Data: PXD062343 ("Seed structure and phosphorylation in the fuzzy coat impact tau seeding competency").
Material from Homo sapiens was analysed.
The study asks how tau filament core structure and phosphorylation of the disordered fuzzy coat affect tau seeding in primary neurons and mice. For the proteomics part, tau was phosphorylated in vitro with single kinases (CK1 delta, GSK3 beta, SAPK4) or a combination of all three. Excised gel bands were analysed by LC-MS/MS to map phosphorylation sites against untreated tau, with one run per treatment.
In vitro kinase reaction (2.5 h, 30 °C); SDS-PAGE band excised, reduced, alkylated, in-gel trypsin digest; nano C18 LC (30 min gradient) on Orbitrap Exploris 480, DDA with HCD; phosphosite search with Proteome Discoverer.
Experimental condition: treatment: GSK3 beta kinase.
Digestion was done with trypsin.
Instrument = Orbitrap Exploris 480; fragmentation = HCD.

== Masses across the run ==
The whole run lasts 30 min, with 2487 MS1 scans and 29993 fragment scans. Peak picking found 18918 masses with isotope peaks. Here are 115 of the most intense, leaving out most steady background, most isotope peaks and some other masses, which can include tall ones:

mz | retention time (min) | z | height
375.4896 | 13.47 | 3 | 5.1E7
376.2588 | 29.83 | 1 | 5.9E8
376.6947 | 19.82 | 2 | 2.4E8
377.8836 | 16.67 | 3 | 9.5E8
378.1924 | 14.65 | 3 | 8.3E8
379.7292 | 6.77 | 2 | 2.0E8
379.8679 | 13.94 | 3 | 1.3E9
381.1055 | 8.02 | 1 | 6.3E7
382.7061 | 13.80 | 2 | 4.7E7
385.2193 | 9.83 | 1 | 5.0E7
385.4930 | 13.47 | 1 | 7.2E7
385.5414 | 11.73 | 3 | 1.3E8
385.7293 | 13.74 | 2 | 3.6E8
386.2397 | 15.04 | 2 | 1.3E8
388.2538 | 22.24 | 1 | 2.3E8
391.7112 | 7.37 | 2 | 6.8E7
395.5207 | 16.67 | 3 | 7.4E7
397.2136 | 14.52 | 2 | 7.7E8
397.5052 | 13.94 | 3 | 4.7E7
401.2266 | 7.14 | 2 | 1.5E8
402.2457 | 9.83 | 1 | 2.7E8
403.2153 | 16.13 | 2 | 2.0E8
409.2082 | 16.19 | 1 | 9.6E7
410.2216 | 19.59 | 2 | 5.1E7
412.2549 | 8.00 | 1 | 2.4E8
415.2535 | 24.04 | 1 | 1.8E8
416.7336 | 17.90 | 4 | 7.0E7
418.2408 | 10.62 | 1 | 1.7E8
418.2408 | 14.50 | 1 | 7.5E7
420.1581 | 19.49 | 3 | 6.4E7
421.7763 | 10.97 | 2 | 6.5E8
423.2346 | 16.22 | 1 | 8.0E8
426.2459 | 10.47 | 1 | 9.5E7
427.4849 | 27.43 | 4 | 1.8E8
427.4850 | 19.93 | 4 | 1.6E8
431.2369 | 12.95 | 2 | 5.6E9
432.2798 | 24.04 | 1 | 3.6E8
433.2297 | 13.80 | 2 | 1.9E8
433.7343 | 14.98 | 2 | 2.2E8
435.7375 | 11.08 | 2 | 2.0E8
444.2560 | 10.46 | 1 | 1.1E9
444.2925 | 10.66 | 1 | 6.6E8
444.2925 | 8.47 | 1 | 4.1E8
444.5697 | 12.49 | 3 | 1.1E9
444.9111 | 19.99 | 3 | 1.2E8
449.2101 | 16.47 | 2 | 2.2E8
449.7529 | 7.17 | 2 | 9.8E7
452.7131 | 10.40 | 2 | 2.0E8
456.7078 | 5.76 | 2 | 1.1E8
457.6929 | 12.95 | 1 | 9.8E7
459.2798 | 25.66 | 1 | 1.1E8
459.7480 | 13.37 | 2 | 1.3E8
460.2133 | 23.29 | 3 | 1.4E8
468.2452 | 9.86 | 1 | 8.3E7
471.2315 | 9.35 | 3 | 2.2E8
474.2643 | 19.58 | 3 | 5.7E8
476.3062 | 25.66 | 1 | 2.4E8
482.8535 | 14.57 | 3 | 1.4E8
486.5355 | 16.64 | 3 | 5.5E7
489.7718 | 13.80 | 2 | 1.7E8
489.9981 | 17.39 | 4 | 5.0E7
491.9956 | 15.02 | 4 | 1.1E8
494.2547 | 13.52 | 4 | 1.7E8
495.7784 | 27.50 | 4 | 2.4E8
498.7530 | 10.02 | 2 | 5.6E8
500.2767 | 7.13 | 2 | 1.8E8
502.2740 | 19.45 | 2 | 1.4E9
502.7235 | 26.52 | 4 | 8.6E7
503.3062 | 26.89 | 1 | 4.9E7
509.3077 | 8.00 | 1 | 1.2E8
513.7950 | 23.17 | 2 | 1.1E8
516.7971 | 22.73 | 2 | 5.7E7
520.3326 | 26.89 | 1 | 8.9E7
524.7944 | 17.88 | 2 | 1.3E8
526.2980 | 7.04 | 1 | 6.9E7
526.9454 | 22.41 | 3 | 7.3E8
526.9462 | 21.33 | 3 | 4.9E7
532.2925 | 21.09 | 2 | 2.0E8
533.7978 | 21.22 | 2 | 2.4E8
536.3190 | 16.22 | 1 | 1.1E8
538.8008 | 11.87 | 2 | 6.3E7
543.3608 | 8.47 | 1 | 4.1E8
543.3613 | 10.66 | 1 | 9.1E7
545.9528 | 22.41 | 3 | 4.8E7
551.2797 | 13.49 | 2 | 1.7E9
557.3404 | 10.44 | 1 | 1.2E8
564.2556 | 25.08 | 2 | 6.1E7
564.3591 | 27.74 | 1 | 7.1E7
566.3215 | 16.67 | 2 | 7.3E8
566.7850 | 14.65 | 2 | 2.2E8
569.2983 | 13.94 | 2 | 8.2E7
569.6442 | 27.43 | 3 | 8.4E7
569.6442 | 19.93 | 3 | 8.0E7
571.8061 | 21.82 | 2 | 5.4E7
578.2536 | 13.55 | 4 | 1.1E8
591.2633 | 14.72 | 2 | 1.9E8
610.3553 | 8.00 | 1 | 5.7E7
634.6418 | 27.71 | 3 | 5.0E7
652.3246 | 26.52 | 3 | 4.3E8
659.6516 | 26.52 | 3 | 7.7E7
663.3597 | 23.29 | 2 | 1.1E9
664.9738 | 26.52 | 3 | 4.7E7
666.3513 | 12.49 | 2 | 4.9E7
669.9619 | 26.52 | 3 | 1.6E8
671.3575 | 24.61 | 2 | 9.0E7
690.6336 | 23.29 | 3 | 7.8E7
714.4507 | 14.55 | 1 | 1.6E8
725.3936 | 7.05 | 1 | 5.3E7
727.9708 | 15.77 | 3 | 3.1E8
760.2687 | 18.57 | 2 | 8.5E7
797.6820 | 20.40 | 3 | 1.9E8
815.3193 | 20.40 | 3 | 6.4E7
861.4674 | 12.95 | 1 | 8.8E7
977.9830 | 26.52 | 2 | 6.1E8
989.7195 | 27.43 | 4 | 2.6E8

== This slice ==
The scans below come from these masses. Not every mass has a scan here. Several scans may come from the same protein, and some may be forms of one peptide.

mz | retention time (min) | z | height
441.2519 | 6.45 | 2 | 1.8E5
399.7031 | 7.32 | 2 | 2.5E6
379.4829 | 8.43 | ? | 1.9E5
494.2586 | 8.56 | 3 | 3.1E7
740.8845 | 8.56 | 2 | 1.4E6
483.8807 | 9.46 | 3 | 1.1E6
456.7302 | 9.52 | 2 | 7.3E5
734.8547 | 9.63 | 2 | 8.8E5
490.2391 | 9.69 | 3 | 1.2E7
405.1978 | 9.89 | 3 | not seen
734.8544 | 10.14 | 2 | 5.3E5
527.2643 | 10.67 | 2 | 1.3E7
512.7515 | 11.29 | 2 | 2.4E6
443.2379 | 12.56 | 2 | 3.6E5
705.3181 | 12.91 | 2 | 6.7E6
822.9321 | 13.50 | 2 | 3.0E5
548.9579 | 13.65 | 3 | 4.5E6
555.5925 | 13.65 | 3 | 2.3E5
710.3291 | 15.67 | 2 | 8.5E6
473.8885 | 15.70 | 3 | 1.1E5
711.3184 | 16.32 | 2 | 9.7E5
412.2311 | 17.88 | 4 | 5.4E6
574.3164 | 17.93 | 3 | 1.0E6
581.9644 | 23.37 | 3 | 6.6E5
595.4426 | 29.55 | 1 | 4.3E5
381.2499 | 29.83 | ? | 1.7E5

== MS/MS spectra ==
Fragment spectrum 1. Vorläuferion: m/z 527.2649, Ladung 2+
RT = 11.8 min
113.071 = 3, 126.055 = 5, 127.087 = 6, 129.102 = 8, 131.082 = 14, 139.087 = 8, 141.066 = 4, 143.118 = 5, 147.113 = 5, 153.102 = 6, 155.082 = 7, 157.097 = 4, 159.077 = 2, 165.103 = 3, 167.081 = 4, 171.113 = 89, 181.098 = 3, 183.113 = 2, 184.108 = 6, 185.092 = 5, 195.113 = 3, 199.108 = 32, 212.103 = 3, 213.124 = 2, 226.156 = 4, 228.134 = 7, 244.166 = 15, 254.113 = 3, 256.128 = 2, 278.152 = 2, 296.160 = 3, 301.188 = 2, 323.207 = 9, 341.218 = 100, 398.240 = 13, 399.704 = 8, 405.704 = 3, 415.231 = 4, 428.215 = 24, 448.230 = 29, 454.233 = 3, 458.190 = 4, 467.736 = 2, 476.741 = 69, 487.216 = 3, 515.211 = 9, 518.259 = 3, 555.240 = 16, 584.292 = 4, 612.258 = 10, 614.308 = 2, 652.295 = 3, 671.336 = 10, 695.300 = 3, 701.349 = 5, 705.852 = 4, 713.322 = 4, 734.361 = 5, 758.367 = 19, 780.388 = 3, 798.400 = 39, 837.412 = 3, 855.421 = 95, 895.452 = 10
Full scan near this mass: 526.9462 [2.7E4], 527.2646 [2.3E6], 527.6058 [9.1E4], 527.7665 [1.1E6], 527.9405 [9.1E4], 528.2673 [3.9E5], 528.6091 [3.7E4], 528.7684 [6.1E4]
Putative peptide: TPPSSGE(+57.02)PPK, 70%
Marked peaks:
- y1 +K, 147.113
- y2 +P, 244.166
- y3 +P, 341.218
- y6 +SGE(+57.02), 671.336
- y7 +S, 758.367
- y8 +P, 855.421
- y8++, 428.215
- y9++ +P, 476.741
- b2 +TP, 199.108
- b3 +P, 296.160
- y1-H2O, 129.102
- y2-H2O, 226.156
- y3-H2O, 323.207
- y8-H2O, 837.412
- y9-H2O++, 467.736
- b2-H2O, 181.098
- b3-H2O, 278.152
- b7-H2O, 695.300
- a2, 171.113
- prec-H2O++, 518.259
- internal PS-CO, 157.097
- internal PS-H2O, 167.081
- internal PS, 185.092
- internal PP, 195.113
- internal PSSGE(+57.02), 515.211
- internal PPSSGE(+57.02), 612.258

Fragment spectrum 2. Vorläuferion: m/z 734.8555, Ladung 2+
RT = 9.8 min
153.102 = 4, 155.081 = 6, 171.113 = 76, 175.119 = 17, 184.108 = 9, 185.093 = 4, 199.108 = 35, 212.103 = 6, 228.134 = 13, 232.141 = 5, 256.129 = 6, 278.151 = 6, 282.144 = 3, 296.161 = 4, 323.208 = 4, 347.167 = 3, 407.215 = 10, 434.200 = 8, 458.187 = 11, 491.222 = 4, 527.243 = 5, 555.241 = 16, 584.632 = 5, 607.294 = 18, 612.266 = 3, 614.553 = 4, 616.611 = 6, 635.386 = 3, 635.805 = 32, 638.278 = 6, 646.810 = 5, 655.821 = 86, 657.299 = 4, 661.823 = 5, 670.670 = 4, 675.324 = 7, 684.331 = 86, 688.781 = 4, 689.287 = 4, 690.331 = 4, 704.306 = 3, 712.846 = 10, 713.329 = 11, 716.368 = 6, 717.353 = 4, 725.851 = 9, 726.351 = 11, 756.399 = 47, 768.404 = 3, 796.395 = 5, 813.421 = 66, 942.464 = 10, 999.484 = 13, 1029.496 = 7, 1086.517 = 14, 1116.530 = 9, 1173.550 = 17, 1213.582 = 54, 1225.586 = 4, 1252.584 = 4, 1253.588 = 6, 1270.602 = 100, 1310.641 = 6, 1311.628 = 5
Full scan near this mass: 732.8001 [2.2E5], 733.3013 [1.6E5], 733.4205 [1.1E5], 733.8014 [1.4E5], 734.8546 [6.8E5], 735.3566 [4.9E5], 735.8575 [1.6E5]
Putative peptide: TPPSSGEPPKSGD(+57.02)R, 40%; else TPPSSGEPPK(+57.02)SGDR, 35%
Marked peaks (top candidate):
- y1 +R, 175.119
- y2 +D(+57.02), 347.167
- y4 +SG, 491.222
- y6 +PK, 716.368
- y7 +P, 813.421
- y7++, 407.215
- y8 +E, 942.464
- y9 +G, 999.484
- y10 +S, 1086.517
- y11 +S, 1173.550
- y12 +P, 1270.602
- y12++, 635.805
- y13++ +P, 684.331
- b2 +TP, 199.108
- b3 +P, 296.161
- b6 +SSG, 527.243
- y7-NH3, 796.395
- y12-H2O, 1252.584
- y13-H2O++, 675.324
- b3-H2O, 278.151
- b7-H2O, 638.278
- a2, 171.113
- prec-H2O++, 725.851
- internal PS, 185.093
- internal PPS, 282.144
- internal PPK, 323.208
- internal PSSGE, 458.187
- internal PPSSGE, 555.241
- prec-H2O++ isotope, 726.351
- y12-H2O isotope, 1253.588

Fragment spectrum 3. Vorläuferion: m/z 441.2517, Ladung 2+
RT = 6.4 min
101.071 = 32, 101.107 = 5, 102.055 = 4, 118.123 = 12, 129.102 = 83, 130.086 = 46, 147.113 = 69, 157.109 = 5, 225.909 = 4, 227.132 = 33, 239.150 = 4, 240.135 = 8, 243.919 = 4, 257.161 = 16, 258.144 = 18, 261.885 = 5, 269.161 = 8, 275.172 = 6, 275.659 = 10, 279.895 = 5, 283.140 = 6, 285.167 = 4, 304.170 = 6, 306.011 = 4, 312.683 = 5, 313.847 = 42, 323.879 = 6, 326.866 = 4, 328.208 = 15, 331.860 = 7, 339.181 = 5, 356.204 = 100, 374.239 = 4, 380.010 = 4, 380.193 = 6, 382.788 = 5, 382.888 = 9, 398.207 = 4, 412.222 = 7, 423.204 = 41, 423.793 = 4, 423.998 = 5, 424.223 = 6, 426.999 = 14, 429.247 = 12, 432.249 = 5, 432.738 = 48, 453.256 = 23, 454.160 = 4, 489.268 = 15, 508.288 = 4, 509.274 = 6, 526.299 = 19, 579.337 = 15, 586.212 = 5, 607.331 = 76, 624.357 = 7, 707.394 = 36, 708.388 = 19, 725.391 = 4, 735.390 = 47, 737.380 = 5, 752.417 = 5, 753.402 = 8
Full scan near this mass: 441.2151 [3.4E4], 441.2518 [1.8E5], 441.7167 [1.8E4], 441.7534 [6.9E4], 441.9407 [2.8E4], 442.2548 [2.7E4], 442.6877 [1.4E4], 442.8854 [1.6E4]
Putative peptide: RGAAPPGQK, 99%
Marked peaks:
- y1 +K, 147.113
- y2 +Q, 275.172
- y4 +PG, 429.247
- y5 +P, 526.299
- y8 +GAA, 725.391
- b3 +RGA, 285.167
- b4 +A, 356.204
- b5 +P, 453.256
- b5++, 227.132
- b6++ +P, 275.659
- b7 +G, 607.331
- b7++, 304.170
- b8 +Q, 735.390
- y1-H2O, 129.102
- y1-NH3, 130.086
- y2-H2O, 257.161
- y2-NH3, 258.144
- y4-NH3, 412.222
- y5-NH3, 509.274
- b4-NH3, 339.181
- a4, 328.208
- a7, 579.337
- a8, 707.394
- prec-H2O++, 432.249
- prec-NH3++, 432.738
- internal AAP, 240.135
- internal PGQ, 283.140
- internal PPGQ, 380.193
- immonium Q, 101.071
- immonium K, 101.107

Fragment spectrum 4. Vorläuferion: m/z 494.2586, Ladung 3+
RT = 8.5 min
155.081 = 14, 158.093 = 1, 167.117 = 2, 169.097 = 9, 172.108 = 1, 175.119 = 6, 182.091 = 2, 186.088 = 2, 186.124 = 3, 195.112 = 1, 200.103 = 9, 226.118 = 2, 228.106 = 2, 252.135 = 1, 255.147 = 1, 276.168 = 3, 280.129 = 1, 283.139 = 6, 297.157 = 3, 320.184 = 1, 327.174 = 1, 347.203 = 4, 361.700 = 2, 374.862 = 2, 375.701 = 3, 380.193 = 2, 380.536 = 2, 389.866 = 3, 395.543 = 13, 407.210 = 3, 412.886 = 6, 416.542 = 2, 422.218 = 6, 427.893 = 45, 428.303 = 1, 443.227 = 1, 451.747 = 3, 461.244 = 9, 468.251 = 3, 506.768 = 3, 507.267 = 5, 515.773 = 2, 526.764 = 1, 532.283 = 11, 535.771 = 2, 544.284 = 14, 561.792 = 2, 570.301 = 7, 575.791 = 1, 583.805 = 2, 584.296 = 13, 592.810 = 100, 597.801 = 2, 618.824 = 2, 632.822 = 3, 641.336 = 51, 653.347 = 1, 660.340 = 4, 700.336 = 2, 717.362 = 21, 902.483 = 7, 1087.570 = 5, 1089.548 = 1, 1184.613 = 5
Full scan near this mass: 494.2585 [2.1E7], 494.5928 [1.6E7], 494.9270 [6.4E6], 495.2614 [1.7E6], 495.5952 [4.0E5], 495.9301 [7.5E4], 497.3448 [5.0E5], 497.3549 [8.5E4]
Putative peptide: GAAPPGQK(+57.02)GQANATR, 90%
Marked peaks:
- y1 +R, 175.119
- y2 +T, 276.168
- y3 +A, 347.203
- y4 +N, 461.244
- y5 +A, 532.283
- y6 +Q, 660.340
- y7 +G, 717.362
- y8 +K(+57.02), 902.483
- y8++, 451.747
- y9++ +Q, 515.773
- y10++ +G, 544.284
- y11 +P, 1184.613
- y11++, 592.810
- y12++ +P, 641.336
- y12+++, 427.893
- b3 +GAA, 200.103
- b4 +P, 297.157
- y1-NH3, 158.093
- y7-NH3, 700.336
- y9-H2O++, 506.768
- y10-NH3++, 535.771
- y11-H2O++, 583.805
- y11-NH3++, 584.296
- y12-NH3++, 632.822
- b3-H2O, 182.091
- a3, 172.108
- internal PG, 155.081
- internal PP-CO, 167.117
- internal AP, 169.097
- internal GQ, 186.088
- internal PP, 195.112
- internal PPG, 252.135
- internal PGQ, 283.139
- internal PPGQ, 380.193

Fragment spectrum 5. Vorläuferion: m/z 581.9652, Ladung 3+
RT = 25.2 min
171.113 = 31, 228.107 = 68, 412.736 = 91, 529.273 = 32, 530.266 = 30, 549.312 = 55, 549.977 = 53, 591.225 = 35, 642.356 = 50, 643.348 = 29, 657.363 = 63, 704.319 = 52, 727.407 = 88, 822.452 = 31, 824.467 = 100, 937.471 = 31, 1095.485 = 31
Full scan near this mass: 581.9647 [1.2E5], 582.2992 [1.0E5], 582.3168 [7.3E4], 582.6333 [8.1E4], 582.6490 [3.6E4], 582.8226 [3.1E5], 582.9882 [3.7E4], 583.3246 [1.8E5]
Putative peptide: SRTPSLPT(+79.97)PPTREPK, 90%
Marked peaks:
- y6, 727.407
- y7 +P, 824.467
- y7++, 412.736
- b5, 529.273
- b6 +L, 642.356
- b8-H3PO4, 822.452
- prec-H3PO4+++, 549.312

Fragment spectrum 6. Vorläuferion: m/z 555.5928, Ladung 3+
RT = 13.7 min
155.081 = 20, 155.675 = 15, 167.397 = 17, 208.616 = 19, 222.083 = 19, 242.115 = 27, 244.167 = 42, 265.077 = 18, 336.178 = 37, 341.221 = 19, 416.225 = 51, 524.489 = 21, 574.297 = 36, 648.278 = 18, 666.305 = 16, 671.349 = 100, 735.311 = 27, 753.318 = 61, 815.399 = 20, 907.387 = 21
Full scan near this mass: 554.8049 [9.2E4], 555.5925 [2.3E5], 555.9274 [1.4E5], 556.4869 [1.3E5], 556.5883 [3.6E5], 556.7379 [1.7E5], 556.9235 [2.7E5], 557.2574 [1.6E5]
Putative peptide: DRSGYSSPGSPGTPGSR, 90%
Marked peaks:
- y4, 416.225
- y4++, 208.616
- y6 +GT, 574.297
- y7 +P, 671.349
- y7++, 336.178
- y9 +GS, 815.399
- b7, 753.318
- b9 +PG, 907.387
- b6-H2O, 648.278
- b7-H2O, 735.311
- internal PG, 155.081
- internal SPG, 242.115

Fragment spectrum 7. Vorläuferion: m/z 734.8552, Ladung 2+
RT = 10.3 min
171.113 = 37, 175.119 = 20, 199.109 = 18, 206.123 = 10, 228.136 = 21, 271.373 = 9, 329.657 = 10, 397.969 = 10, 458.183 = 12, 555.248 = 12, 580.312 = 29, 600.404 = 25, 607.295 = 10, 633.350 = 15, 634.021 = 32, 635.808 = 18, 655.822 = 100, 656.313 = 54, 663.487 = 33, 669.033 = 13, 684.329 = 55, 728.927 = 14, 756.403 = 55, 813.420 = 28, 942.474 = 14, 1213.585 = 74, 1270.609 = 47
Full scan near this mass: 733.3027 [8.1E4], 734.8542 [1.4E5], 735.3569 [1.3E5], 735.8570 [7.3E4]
Putative peptide: TPPSSGE(+57.02)PPKSGDR, 25%
Marked peaks:
- y1 +R, 175.119
- y7, 756.403
- y8 +E(+57.02), 942.474
- y12, 1270.609
- y12++, 635.808
- y13++ +P, 684.329
- b2 +TP, 199.109
- a2, 171.113

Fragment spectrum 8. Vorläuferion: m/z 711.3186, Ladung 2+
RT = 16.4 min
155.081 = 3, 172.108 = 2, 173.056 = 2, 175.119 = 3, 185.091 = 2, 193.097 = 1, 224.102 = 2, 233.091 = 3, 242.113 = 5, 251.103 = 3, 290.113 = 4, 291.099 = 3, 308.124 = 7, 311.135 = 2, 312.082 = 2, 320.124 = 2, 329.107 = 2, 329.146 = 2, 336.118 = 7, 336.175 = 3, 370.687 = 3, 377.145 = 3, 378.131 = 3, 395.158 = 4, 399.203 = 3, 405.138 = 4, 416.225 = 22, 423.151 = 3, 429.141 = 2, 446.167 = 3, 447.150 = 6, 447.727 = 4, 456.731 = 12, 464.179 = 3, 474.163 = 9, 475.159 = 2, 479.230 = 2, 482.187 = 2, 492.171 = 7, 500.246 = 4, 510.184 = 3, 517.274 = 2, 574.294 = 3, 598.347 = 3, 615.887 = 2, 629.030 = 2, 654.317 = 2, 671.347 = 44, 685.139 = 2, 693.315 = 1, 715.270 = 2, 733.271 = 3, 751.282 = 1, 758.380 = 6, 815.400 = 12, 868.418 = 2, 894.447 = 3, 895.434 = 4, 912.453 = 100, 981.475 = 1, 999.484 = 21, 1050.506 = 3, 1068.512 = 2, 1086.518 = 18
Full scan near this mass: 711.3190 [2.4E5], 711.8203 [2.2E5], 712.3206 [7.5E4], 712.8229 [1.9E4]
Relative to scan 6, the neutral mass is about 243.13 Da lighter. The peaks in common include scan 6's y4, y6, y7, y7++ and y9. Shifted by that mass: that scan's b7 to 510.184 (b5 here).
Putative peptide: (+27.99)-SGYSSPGSPGTPGSR, 55%; else S(+27.99)GYSSPGSPGTPGSR, 35%
Marked peaks (top candidate):
- y1 +R, 175.119
- y4 +PGS, 416.225
- y5 +T, 517.274
- y6 +G, 574.294
- y7 +P, 671.347
- y7++, 336.175
- y8 +S, 758.380
- y9 +G, 815.400
- y10 +P, 912.453
- y10++, 456.731
- y11 +S, 999.484
- y11++, 500.246
- y12 +S, 1086.518
- b2 +(+27.99)-SG, 173.056
- b3 +Y, 336.118
- b4 +S, 423.151
- b5 +S, 510.184
- b8 +PGS, 751.282
- y4-NH3, 399.203
- y7-NH3, 654.317
- y8-H2O++, 370.687
- y10-H2O, 894.447
- y10-NH3, 895.434
- y10-H2O++, 447.727
- y11-H2O, 981.475
- y12-H2O, 1068.512
- b4-H2O, 405.138
- b5-H2O, 492.171
- a3, 308.124
- a4, 395.158
- a5, 482.187
- internal PG, 155.081
- internal SP, 185.091
- internal SPG-H2O, 224.102
- internal YS-H2O, 233.091
- internal SPG, 242.113
- internal YS, 251.103
- internal SSPG, 329.146

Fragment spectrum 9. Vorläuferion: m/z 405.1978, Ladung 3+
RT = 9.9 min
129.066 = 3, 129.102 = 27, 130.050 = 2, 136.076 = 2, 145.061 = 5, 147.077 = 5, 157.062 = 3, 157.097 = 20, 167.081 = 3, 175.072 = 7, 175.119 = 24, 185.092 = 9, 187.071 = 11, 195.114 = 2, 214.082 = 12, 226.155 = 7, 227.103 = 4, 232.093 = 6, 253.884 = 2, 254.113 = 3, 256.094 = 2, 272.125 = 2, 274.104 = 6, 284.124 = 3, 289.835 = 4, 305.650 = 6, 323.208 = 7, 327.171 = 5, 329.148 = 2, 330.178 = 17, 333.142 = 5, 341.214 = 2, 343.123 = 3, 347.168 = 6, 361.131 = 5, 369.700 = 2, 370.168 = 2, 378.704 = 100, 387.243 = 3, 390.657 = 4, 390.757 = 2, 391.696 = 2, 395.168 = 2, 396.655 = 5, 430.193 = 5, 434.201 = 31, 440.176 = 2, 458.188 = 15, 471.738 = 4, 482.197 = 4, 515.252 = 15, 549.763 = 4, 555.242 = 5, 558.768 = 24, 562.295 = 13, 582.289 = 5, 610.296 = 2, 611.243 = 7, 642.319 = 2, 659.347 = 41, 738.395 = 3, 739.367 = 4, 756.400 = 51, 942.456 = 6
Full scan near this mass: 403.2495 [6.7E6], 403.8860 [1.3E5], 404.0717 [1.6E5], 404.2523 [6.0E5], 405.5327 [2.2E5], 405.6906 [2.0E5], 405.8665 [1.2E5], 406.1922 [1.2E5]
Putative peptide: PSSGEPPKSGDR, 99%
Marked peaks:
- y1 +R, 175.119
- y3 +GD, 347.168
- y4 +S, 434.201
- y5 +K, 562.295
- y6 +P, 659.347
- y6++, 330.178
- y7 +P, 756.400
- y7++, 378.704
- y9 +GE, 942.456
- y9++, 471.738
- y10++ +S, 515.252
- y11++ +S, 558.768
- b2 +PS, 185.092
- b3 +S, 272.125
- b4 +G, 329.148
- b5 +E, 458.188
- b6 +P, 555.242
- y6-NH3, 642.319
- y7-H2O, 738.395
- y7-NH3, 739.367
- y7-H2O++, 369.700
- y11-H2O++, 549.763
- b2-H2O, 167.081
- b3-H2O, 254.113
- b5-H2O, 440.176
- a2, 157.097
- a5, 430.193
- internal SG, 145.061
- internal SS-CO, 147.077
- internal SS-H2O, 157.062
- internal SS, 175.072
- internal GE, 187.071
- internal PP, 195.114
- internal SSG-H2O, 214.082
- internal PK, 226.155
- internal EP, 227.103
- internal SSG, 232.093
- internal SGE-H2O, 256.094
- internal SGE, 274.104
- internal GEP, 284.124
- internal PPK, 323.208
- internal PPKSGD, 582.289

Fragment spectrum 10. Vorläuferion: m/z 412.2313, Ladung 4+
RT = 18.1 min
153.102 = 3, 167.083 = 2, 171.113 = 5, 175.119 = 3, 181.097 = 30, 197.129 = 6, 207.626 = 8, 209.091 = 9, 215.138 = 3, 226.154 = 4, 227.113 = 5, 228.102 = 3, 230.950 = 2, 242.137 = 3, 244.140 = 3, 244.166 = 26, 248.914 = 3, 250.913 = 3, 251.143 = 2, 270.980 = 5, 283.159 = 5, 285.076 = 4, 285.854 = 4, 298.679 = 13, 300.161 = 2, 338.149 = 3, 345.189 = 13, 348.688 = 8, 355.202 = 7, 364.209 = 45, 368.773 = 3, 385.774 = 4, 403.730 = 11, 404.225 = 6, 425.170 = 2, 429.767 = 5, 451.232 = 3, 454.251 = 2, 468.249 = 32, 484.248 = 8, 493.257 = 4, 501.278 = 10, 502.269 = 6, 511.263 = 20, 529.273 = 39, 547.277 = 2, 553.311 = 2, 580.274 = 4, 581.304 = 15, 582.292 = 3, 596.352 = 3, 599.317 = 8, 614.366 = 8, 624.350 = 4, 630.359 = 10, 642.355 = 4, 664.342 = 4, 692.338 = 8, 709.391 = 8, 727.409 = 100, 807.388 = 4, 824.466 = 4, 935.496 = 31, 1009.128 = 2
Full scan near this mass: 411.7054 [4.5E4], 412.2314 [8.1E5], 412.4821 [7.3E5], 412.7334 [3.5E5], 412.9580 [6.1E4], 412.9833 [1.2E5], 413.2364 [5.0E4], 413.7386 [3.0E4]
Putative peptide: no peptide assigned

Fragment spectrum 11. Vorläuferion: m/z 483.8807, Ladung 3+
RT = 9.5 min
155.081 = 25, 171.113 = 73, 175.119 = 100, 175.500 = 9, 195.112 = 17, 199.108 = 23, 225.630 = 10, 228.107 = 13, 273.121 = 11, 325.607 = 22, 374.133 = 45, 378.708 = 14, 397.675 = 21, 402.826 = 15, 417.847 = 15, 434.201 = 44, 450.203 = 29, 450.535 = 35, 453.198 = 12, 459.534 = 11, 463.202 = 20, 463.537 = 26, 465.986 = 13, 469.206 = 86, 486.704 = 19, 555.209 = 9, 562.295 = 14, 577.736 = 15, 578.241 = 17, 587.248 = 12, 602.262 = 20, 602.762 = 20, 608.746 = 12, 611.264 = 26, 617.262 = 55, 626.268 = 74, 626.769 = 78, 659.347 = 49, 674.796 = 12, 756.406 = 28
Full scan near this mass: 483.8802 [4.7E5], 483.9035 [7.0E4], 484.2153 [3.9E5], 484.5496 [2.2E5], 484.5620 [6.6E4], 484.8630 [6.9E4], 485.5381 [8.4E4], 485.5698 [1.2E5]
Against scan 9, the neutral mass is about 236.05 Da heavier. The peaks in common include scan 9's y1, y4, y5, y6, y7 and y7++.
Putative peptide: TPPSSGEPPKSGDR plus a calcium ion in place of two protons (+37.947 Da), site not determined, 90%
Marked peaks:
- y1 +R, 175.119
- y4 +SGD, 434.201
- y5 +K, 562.295
- y6 +P, 659.347
- y7 +P, 756.406
- y7++, 378.708
- y11++, 577.736
- y12++ +P, 626.268
- y12+++, 417.847
- y13++ +P, 674.796
- b2 +TP, 199.108
- y2-NH3, 273.121
- y8-H2O++, 453.198
- y12-H2O++, 617.262
- a2, 171.113
- internal PP, 195.112
- y11++ isotope, 578.241
- y12++ isotope, 626.769

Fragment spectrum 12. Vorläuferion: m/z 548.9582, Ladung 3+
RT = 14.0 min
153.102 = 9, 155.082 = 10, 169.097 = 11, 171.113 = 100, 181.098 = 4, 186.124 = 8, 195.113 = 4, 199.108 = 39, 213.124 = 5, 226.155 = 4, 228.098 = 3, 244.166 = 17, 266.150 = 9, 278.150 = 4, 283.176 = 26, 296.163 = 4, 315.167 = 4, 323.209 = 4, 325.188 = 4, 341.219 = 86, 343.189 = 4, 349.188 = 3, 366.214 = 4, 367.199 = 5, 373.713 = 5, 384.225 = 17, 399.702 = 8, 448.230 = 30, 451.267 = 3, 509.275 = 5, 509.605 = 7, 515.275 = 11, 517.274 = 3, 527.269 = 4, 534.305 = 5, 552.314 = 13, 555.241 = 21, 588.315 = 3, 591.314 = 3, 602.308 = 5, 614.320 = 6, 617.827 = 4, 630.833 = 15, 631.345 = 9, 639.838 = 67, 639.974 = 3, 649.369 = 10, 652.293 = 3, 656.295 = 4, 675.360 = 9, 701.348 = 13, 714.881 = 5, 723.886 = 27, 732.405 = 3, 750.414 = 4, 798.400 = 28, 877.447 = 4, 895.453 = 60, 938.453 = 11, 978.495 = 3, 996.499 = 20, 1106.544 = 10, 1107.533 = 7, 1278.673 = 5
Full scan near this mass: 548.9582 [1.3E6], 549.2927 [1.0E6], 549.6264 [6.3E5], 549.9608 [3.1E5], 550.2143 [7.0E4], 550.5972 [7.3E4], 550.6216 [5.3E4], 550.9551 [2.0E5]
Putative peptide: TPPAPK(+57.02)TPPSSGEPPK, 90%
Marked peaks:
- y2 +PK, 244.166
- y3 +P, 341.219
- y3++, 171.113
- y6 +SGE, 614.320
- y7 +S, 701.348
- y8 +P, 798.400
- y8++, 399.702
- y9 +P, 895.453
- y9++, 448.230
- y10 +T, 996.499
- y11++ +K(+57.02), 591.314
- y12 +P, 1278.673
- y12++, 639.838
- y13++ +A, 675.360
- y14++ +P, 723.886
- y15+++ +P, 515.275
- b2 +TP, 199.108
- b3 +P, 296.163
- b4 +A, 367.199
- b6 +PK(+57.02), 649.369
- b6++, 325.188
- b7 +T, 750.414
- b12++, 588.315
- y2-H2O, 226.155
- y3-H2O, 323.209
- y5-H2O, 509.275
- y9-H2O, 877.447
- y10-H2O, 978.495
- y12-H2O++, 630.833
- y14-H2O++, 714.881
- b2-H2O, 181.098
- b3-H2O, 278.150
- b4-H2O, 349.188
- b7-H2O, 732.405
- internal PA, 169.097
- internal PP, 195.113
- internal PPA, 266.150
- internal PK(+57.02), 283.176
- internal PK(+57.02)T-H2O, 366.214
- internal PK(+57.02)T, 384.225
- internal PAPK(+57.02), 451.267
- internal PAPK(+57.02)T, 552.314
- internal PPSSGE, 555.241

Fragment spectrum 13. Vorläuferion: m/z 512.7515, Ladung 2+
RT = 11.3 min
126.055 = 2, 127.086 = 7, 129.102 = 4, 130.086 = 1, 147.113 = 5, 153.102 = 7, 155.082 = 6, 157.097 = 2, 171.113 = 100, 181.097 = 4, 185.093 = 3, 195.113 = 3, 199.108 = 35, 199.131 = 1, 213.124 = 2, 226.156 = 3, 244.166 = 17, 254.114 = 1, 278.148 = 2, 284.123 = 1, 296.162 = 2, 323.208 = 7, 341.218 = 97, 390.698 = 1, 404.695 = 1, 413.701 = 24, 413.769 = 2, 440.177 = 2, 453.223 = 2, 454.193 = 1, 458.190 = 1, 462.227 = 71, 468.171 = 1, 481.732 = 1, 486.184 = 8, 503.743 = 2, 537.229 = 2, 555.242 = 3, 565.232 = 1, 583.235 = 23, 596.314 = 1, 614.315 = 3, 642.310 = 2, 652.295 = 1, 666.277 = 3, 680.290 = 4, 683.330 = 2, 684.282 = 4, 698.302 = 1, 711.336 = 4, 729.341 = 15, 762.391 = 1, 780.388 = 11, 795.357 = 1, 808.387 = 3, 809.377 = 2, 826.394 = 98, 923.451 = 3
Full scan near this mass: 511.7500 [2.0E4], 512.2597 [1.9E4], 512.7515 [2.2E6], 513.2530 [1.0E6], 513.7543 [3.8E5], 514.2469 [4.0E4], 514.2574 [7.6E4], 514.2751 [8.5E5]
Relative to scan 12, this peptide measures about 620.36 Da lighter. Recurring here: scan 12's b2, b3, y2, y3 and y6. Shifted by that mass, divided by the ion's charge: that scan's y14++ to 413.701 (y8++ here).
Putative peptide: TPPS(+27.99)SGEPPK, 60%; else TPPSS(+27.99)GEPPK, 30%
Marked peaks (top candidate):
- y1 +K, 147.113
- y2 +P, 244.166
- y3 +P, 341.218
- y6 +SGE, 614.315
- y7 +S(+27.99), 729.341
- y8 +P, 826.394
- y8++, 413.701
- y9 +P, 923.451
- y9++, 462.227
- b2 +TP, 199.108
- b3 +P, 296.162
- b6 +S(+27.99)SG, 555.242
- b7 +E, 684.282
- y1-H2O, 129.102
- y1-NH3, 130.086
- y2-H2O, 226.156
- y3-H2O, 323.208
- y7-H2O, 711.336
- y8-H2O, 808.387
- y8-H2O++, 404.695
- y9-H2O++, 453.223
- b2-H2O, 181.097
- b3-H2O, 278.148
- b6-H2O, 537.229
- b7-H2O, 666.277
- a2, 171.113
- prec-H2O++, 503.743
- internal PP, 195.113
- internal GEP, 284.123
- internal PPS(+27.99)SG, 454.193
- internal PS(+27.99)SGE, 486.184
- internal PPS(+27.99)SGE, 583.235

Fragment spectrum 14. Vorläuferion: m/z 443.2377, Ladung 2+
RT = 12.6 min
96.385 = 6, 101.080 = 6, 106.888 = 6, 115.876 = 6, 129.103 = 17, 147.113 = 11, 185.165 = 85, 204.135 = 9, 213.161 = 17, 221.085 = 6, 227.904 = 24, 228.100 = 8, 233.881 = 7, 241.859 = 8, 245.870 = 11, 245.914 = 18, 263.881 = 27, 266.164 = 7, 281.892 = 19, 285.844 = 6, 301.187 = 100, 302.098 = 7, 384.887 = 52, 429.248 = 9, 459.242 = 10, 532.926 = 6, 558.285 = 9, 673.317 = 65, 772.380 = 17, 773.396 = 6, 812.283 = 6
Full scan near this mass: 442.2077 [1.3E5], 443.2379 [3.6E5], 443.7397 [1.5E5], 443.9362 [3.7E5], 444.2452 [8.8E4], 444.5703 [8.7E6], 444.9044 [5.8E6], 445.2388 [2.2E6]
Putative peptide: LVDEGAPGK, 99%
Marked peaks:
- y1 +K, 147.113
- y2 +G, 204.135
- y3 +P, 301.187
- y5 +GA, 429.248
- y6 +E, 558.285
- y7 +D, 673.317
- y8 +V, 772.380
- b2 +LV, 213.161
- y1-H2O, 129.103
- a2, 185.165
- internal DEG, 302.098

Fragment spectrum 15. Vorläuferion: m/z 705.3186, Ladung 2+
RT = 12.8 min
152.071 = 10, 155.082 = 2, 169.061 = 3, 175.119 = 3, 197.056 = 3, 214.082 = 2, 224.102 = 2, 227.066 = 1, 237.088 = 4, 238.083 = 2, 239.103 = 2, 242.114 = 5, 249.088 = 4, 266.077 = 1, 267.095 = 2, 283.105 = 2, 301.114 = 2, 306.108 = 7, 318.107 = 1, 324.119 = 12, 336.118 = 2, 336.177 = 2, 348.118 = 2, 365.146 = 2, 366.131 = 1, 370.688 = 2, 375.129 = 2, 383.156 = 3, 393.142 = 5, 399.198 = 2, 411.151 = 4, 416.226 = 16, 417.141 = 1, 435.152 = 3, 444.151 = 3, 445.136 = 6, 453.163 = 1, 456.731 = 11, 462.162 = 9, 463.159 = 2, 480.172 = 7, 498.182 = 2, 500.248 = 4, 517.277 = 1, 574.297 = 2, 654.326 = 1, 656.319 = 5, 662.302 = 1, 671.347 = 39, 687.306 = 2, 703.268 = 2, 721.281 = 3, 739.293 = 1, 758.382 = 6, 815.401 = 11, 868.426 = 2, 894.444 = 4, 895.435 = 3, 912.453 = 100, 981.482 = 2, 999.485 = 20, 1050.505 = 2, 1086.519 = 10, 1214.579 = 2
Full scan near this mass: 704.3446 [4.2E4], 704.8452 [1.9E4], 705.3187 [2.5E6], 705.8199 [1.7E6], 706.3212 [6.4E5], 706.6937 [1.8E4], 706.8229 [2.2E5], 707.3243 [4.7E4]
Putative peptide: none found

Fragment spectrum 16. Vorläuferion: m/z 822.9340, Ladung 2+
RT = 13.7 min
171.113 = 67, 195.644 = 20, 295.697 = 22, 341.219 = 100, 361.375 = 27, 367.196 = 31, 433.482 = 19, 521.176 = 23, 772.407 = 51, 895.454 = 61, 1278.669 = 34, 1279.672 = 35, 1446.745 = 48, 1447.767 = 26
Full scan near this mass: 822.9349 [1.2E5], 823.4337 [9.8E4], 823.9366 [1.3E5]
Putative peptide: TPPAPK(+57.02)TPPSSGEPPK, 40%
Marked peaks:
- y3 +PPK, 341.219
- y9, 895.454
- y12 +PK(+57.02)T, 1278.669
- y14 +PA, 1446.745
- y15++ +P, 772.407
- b4, 367.196
- a2, 171.113
- y12 isotope, 1279.672

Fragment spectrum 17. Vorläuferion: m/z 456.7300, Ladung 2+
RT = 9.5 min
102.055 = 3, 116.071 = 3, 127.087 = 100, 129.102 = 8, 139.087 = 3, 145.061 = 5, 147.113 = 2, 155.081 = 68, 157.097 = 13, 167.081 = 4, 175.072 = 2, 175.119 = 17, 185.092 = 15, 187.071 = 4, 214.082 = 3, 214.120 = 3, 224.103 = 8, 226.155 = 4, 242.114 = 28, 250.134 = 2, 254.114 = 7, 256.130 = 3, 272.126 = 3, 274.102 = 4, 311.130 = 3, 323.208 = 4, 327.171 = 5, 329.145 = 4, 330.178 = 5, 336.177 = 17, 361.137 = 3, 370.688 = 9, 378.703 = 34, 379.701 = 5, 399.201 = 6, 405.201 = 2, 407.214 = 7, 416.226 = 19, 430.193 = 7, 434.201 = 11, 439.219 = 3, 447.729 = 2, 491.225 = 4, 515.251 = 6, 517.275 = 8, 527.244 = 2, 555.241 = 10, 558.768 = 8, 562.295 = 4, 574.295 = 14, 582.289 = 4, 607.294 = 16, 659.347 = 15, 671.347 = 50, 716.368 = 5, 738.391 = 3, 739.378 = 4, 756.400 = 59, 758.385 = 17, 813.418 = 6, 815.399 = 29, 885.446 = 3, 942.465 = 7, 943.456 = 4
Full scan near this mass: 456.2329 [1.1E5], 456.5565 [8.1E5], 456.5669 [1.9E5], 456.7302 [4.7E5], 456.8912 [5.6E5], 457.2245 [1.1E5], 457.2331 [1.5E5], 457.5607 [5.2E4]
Relative to scan 6, this peptide measures about 752.31 Da lighter. Shared peaks include that scan's y4, y6, y7, y7++ and y9. Shifted by that mass: that scan's b9 to 155.081 (b2 here).
Putative peptide: PGSPGTPGSR, 99%
Marked peaks:
- y1 +R, 175.119
- y4 +PGS, 416.226
- y5 +T, 517.275
- y6 +G, 574.295
- y7 +P, 671.347
- y7++, 336.177
- y8 +S, 758.385
- y9 +G, 815.399
- b2 +PG, 155.081
- b3 +S, 242.114
- y4-NH3, 399.201
- y5-H2O++, 250.134
- y7-H2O++, 327.171
- y8-H2O++, 370.688
- b3-H2O, 224.103
- a2, 127.087
- a3, 214.120
- prec-H2O++, 447.729
- internal GS, 145.061
- internal SP-CO, 157.097
- internal SP-H2O, 167.081
- internal SP, 185.092
- internal PGT, 256.130

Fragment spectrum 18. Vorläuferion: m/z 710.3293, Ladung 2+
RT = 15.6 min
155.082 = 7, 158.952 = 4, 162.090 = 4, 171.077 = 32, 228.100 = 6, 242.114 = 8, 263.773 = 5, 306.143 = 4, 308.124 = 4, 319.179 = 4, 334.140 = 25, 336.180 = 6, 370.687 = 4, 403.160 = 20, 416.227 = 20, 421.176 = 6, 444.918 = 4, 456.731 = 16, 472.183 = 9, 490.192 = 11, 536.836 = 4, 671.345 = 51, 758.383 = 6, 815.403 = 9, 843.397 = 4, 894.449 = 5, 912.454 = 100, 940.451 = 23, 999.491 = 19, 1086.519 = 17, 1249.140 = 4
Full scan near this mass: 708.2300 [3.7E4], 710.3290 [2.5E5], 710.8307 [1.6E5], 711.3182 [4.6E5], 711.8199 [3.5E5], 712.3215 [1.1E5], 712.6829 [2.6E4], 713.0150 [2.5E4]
Against scan 6, the neutral mass is about 245.11 Da lighter. Shared peaks include scan 6's y4, y7, y7++ and y9.
Putative peptide: (+26.02)-SGYSSPGSPGTPGSR, 85%
Marked peaks:
- y4, 416.227
- y7 +PGT, 671.345
- y7++, 336.180
- y8 +S, 758.383
- y9 +G, 815.403
- y10 +P, 912.454
- y10++, 456.731
- y11 +S, 999.491
- y12 +S, 1086.519
- b2 +(+26.02)-SG, 171.077
- b3 +Y, 334.140
- b4 +S, 421.176
- y8-H2O++, 370.687
- y10-H2O, 894.449
- b4-H2O, 403.160
- b5-H2O, 490.192
- a3, 306.143
- internal PG, 155.082
- internal SPG, 242.114
- internal GYS, 308.124

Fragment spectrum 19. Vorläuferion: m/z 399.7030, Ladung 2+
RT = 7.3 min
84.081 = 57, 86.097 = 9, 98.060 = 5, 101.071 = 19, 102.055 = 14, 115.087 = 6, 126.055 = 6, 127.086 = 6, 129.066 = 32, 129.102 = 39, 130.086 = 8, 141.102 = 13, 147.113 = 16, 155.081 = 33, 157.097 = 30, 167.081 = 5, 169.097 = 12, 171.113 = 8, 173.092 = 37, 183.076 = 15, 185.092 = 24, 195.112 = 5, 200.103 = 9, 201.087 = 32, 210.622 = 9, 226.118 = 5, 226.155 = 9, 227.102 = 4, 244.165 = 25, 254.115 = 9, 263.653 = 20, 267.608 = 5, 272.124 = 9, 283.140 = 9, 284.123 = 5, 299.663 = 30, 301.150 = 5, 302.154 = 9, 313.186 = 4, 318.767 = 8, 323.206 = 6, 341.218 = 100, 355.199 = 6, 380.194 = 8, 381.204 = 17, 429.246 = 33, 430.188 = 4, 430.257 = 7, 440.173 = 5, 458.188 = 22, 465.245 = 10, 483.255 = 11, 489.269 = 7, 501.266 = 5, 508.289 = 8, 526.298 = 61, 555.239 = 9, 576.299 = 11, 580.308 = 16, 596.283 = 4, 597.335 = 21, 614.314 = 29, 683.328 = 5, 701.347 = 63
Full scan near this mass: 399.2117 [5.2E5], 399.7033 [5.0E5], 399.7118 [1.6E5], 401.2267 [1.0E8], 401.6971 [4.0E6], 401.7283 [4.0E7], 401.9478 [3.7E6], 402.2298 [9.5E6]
Relative to scan 9, this peptide measures about 415.18 Da lighter. Recurring here: scan 9's b2, b3, b5 and b6. Moved by the same mass: that scan's y5 to 147.113 (y1 here), y6 to 244.165 (y2 here), y7 to 341.218 (y3 here).
Putative peptide: PSSGEPPK, 99%
Marked peaks:
- y1 +K, 147.113
- y2 +P, 244.165
- y3 +P, 341.218
- y6 +SGE, 614.314
- y7 +S, 701.347
- b2 +PS, 185.092
- b3 +S, 272.124
- b5 +GE, 458.188
- b6 +P, 555.239
- y1-H2O, 129.102
- y1-NH3, 130.086
- y2-H2O, 226.155
- y3-H2O, 323.206
- b2-H2O, 167.081
- b3-H2O, 254.115
- b5-H2O, 440.173
- a2, 157.097
- internal GEP, 284.123
- immonium K-NH3, 84.081
- immonium E, 102.055

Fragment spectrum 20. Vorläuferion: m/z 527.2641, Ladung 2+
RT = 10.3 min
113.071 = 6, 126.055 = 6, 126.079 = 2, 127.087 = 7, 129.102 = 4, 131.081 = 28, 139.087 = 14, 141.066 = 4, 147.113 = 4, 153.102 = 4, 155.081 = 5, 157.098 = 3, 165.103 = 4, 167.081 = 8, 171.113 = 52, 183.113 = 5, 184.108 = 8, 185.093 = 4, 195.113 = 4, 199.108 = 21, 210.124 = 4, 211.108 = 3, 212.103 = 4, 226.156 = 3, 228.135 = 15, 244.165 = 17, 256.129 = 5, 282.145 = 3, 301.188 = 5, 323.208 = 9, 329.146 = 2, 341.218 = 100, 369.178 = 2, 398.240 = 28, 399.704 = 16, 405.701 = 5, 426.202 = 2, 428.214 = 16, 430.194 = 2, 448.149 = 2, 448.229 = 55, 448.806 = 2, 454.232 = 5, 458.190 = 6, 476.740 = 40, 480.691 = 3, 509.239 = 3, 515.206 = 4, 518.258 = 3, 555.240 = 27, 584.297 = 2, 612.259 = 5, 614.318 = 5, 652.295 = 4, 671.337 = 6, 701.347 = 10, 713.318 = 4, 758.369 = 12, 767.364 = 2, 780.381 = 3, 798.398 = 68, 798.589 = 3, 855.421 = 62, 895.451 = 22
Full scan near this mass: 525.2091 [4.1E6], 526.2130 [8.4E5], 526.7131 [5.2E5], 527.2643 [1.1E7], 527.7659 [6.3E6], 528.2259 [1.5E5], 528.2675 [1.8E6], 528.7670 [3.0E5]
Relative to scan 19, the neutral mass is about 255.12 Da heavier. The peaks in common include scan 19's y1, y2, y3, y6 and y7.
Putative peptide: (+57.02)-TPPSSGEPPK, 65%; else TPPSSGE(+57.02)PPK, 5%
Marked peaks (top candidate):
- y1 +K, 147.113
- y2 +P, 244.165
- y3 +P, 341.218
- y6 +SGE, 614.318
- y7 +S, 701.347
- y8 +P, 798.398
- y8++, 399.704
- y9 +P, 895.451
- y9++, 448.229
- b2 +(+57.02)-TP, 256.129
- y1-H2O, 129.102
- y2-H2O, 226.156
- y3-H2O, 323.208
- y8-H2O, 780.381
- b5-H2O, 509.239
- a1, 131.081
- a2, 228.135
- prec-H2O++, 518.258
- internal PS-CO, 157.098
- internal PS-H2O, 167.081
- internal PS, 185.093
- internal PP, 195.113
- internal PPS, 282.145
- internal PSSG, 329.146
- internal PPSS, 369.178
- internal PSSGE, 458.190
- internal PPSSGE, 555.240

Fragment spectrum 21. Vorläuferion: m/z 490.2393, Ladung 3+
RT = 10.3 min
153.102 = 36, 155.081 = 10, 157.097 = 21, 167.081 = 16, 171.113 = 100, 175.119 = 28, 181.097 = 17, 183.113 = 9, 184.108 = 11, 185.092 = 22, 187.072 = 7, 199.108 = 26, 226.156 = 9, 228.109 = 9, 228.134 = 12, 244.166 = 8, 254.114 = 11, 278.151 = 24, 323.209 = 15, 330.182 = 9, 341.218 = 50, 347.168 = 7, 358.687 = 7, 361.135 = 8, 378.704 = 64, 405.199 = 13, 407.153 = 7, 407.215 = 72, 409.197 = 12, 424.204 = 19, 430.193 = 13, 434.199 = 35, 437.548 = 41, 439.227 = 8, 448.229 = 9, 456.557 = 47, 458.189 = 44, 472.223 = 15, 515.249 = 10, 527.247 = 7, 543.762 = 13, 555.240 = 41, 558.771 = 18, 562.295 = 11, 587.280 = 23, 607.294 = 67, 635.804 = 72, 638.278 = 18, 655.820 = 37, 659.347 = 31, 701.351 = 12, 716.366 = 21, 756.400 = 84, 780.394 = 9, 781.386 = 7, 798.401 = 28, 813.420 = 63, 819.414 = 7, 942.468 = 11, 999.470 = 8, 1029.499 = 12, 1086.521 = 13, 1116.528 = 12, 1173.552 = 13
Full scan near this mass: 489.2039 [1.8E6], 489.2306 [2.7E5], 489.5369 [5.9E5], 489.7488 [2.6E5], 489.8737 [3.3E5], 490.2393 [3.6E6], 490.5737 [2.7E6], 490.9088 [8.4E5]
Putative peptide: unidentified

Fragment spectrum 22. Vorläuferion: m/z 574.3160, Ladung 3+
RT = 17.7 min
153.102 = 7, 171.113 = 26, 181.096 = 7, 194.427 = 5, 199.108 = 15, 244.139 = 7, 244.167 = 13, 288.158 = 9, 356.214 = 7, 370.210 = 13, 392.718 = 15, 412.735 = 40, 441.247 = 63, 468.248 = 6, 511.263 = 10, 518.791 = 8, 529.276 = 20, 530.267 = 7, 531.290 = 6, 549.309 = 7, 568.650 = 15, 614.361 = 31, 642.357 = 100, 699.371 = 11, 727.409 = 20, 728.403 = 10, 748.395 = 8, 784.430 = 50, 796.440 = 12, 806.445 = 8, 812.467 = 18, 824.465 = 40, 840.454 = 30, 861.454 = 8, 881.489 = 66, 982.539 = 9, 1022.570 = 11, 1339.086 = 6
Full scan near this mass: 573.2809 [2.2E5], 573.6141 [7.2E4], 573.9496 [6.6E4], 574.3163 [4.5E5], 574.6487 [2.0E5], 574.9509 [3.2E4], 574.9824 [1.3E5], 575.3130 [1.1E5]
Putative peptide: SRTPSLPTPPTRE(+57.02)PK, 70%
Marked peaks:
- y2 +PK, 244.167
- y6, 784.430
- y6++, 392.718
- y7 +P, 881.489
- y7++, 441.247
- y8 +T, 982.539
- b2 +SR, 244.139
- b5 +TPS, 529.276
- b6 +L, 642.357
- b7++ +P, 370.210
- b8 +T, 840.454
- y9-H2O++, 531.290
- b5-H2O, 511.263
- a6, 614.361
- a8, 812.467
- prec-NH3+++, 568.650
- internal TP-CO, 171.113
- internal TP-H2O, 181.096
- internal TP, 199.108

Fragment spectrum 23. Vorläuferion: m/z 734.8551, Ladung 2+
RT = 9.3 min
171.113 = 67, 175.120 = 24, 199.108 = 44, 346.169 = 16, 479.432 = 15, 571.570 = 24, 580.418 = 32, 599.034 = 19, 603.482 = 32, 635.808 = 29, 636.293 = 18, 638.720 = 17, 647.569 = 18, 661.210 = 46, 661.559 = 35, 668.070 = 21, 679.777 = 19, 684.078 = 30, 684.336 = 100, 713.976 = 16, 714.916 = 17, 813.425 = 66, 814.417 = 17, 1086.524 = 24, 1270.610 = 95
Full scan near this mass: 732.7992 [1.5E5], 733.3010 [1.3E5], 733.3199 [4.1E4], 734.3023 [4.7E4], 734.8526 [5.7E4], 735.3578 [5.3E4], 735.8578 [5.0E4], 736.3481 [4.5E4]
Putative peptide: TPPSSGEPPKSGD(+57.02)R, 20%; else TPPSSGEPPK(+57.02)SGDR, 15%
Marked peaks (top candidate):
- y1 +R, 175.120
- y7, 813.425
- y10 +SGE, 1086.524
- y12 +PS, 1270.610
- y12++, 635.808
- y13++ +P, 684.336
- b2 +TP, 199.108
- a2, 171.113

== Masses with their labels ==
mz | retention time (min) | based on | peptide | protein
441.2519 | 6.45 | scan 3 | RGAAPPGQK | MAPT
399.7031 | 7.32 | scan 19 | PSSGEPPK | MAPT
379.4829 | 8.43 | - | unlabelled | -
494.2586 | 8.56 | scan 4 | GAAPPGQK(+57.02)GQANATR | MAPT
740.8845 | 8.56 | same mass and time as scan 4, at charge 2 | GAAPPGQK(+57.02)GQANATR | MAPT
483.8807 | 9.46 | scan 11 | TPPSSGEPPKSGDR plus a calcium ion in place of two protons (+37.947 Da), site not determined | MAPT
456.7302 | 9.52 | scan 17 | PGSPGTPGSR | MAPT
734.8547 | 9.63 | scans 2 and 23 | TPPSSGEPPKSGD(+57.02)R (only a guess) | MAPT, if the peptide is right
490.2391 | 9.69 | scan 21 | unlabelled | -
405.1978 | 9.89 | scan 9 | PSSGEPPKSGDR | MAPT
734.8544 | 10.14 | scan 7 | TPPSSGE(+57.02)PPKSGDR (only a guess) | MAPT, if the peptide is right
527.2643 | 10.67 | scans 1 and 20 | TPPSSGE(+57.02)PPK (uncertain) | MAPT, if the peptide is right
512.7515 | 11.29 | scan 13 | TPPS(+27.99)SGEPPK (site uncertain) | MAPT
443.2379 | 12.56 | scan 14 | LVDEGAPGK | MAPT
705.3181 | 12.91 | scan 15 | unlabelled | -
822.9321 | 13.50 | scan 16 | TPPAPK(+57.02)TPPSSGEPPK (only a guess) | MAPT, if the peptide is right
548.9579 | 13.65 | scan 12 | TPPAPK(+57.02)TPPSSGEPPK | MAPT
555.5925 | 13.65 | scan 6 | DRSGYSSPGSPGTPGSR | MAPT
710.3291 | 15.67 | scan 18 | (+26.02)-SGYSSPGSPGTPGSR | MAPT
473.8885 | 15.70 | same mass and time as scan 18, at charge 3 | (+26.02)-SGYSSPGSPGTPGSR | MAPT
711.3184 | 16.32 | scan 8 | (+27.99)-SGYSSPGSPGTPGSR (site uncertain) | MAPT
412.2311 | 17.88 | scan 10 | unlabelled | -
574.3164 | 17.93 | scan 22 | SRTPSLPTPPTRE(+57.02)PK (uncertain) | MAPT, if the peptide is right
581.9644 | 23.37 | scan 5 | SRTPSLPT(+79.97)PPTREPK | MAPT
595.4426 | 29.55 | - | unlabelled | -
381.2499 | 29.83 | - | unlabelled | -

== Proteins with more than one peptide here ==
- Scans 3, 4, 5, 6, 8, 9, 11, 12, 13, 14, 17, 18 and 19: 12 peptides of Microtubule-associated protein tau (MAPT, P10636). These scans cover residues 79-87, 472-487 and 492-541 of its 758 residues. Scans 1, 2, 7, 16, 20, 22 and 23 may belong here too.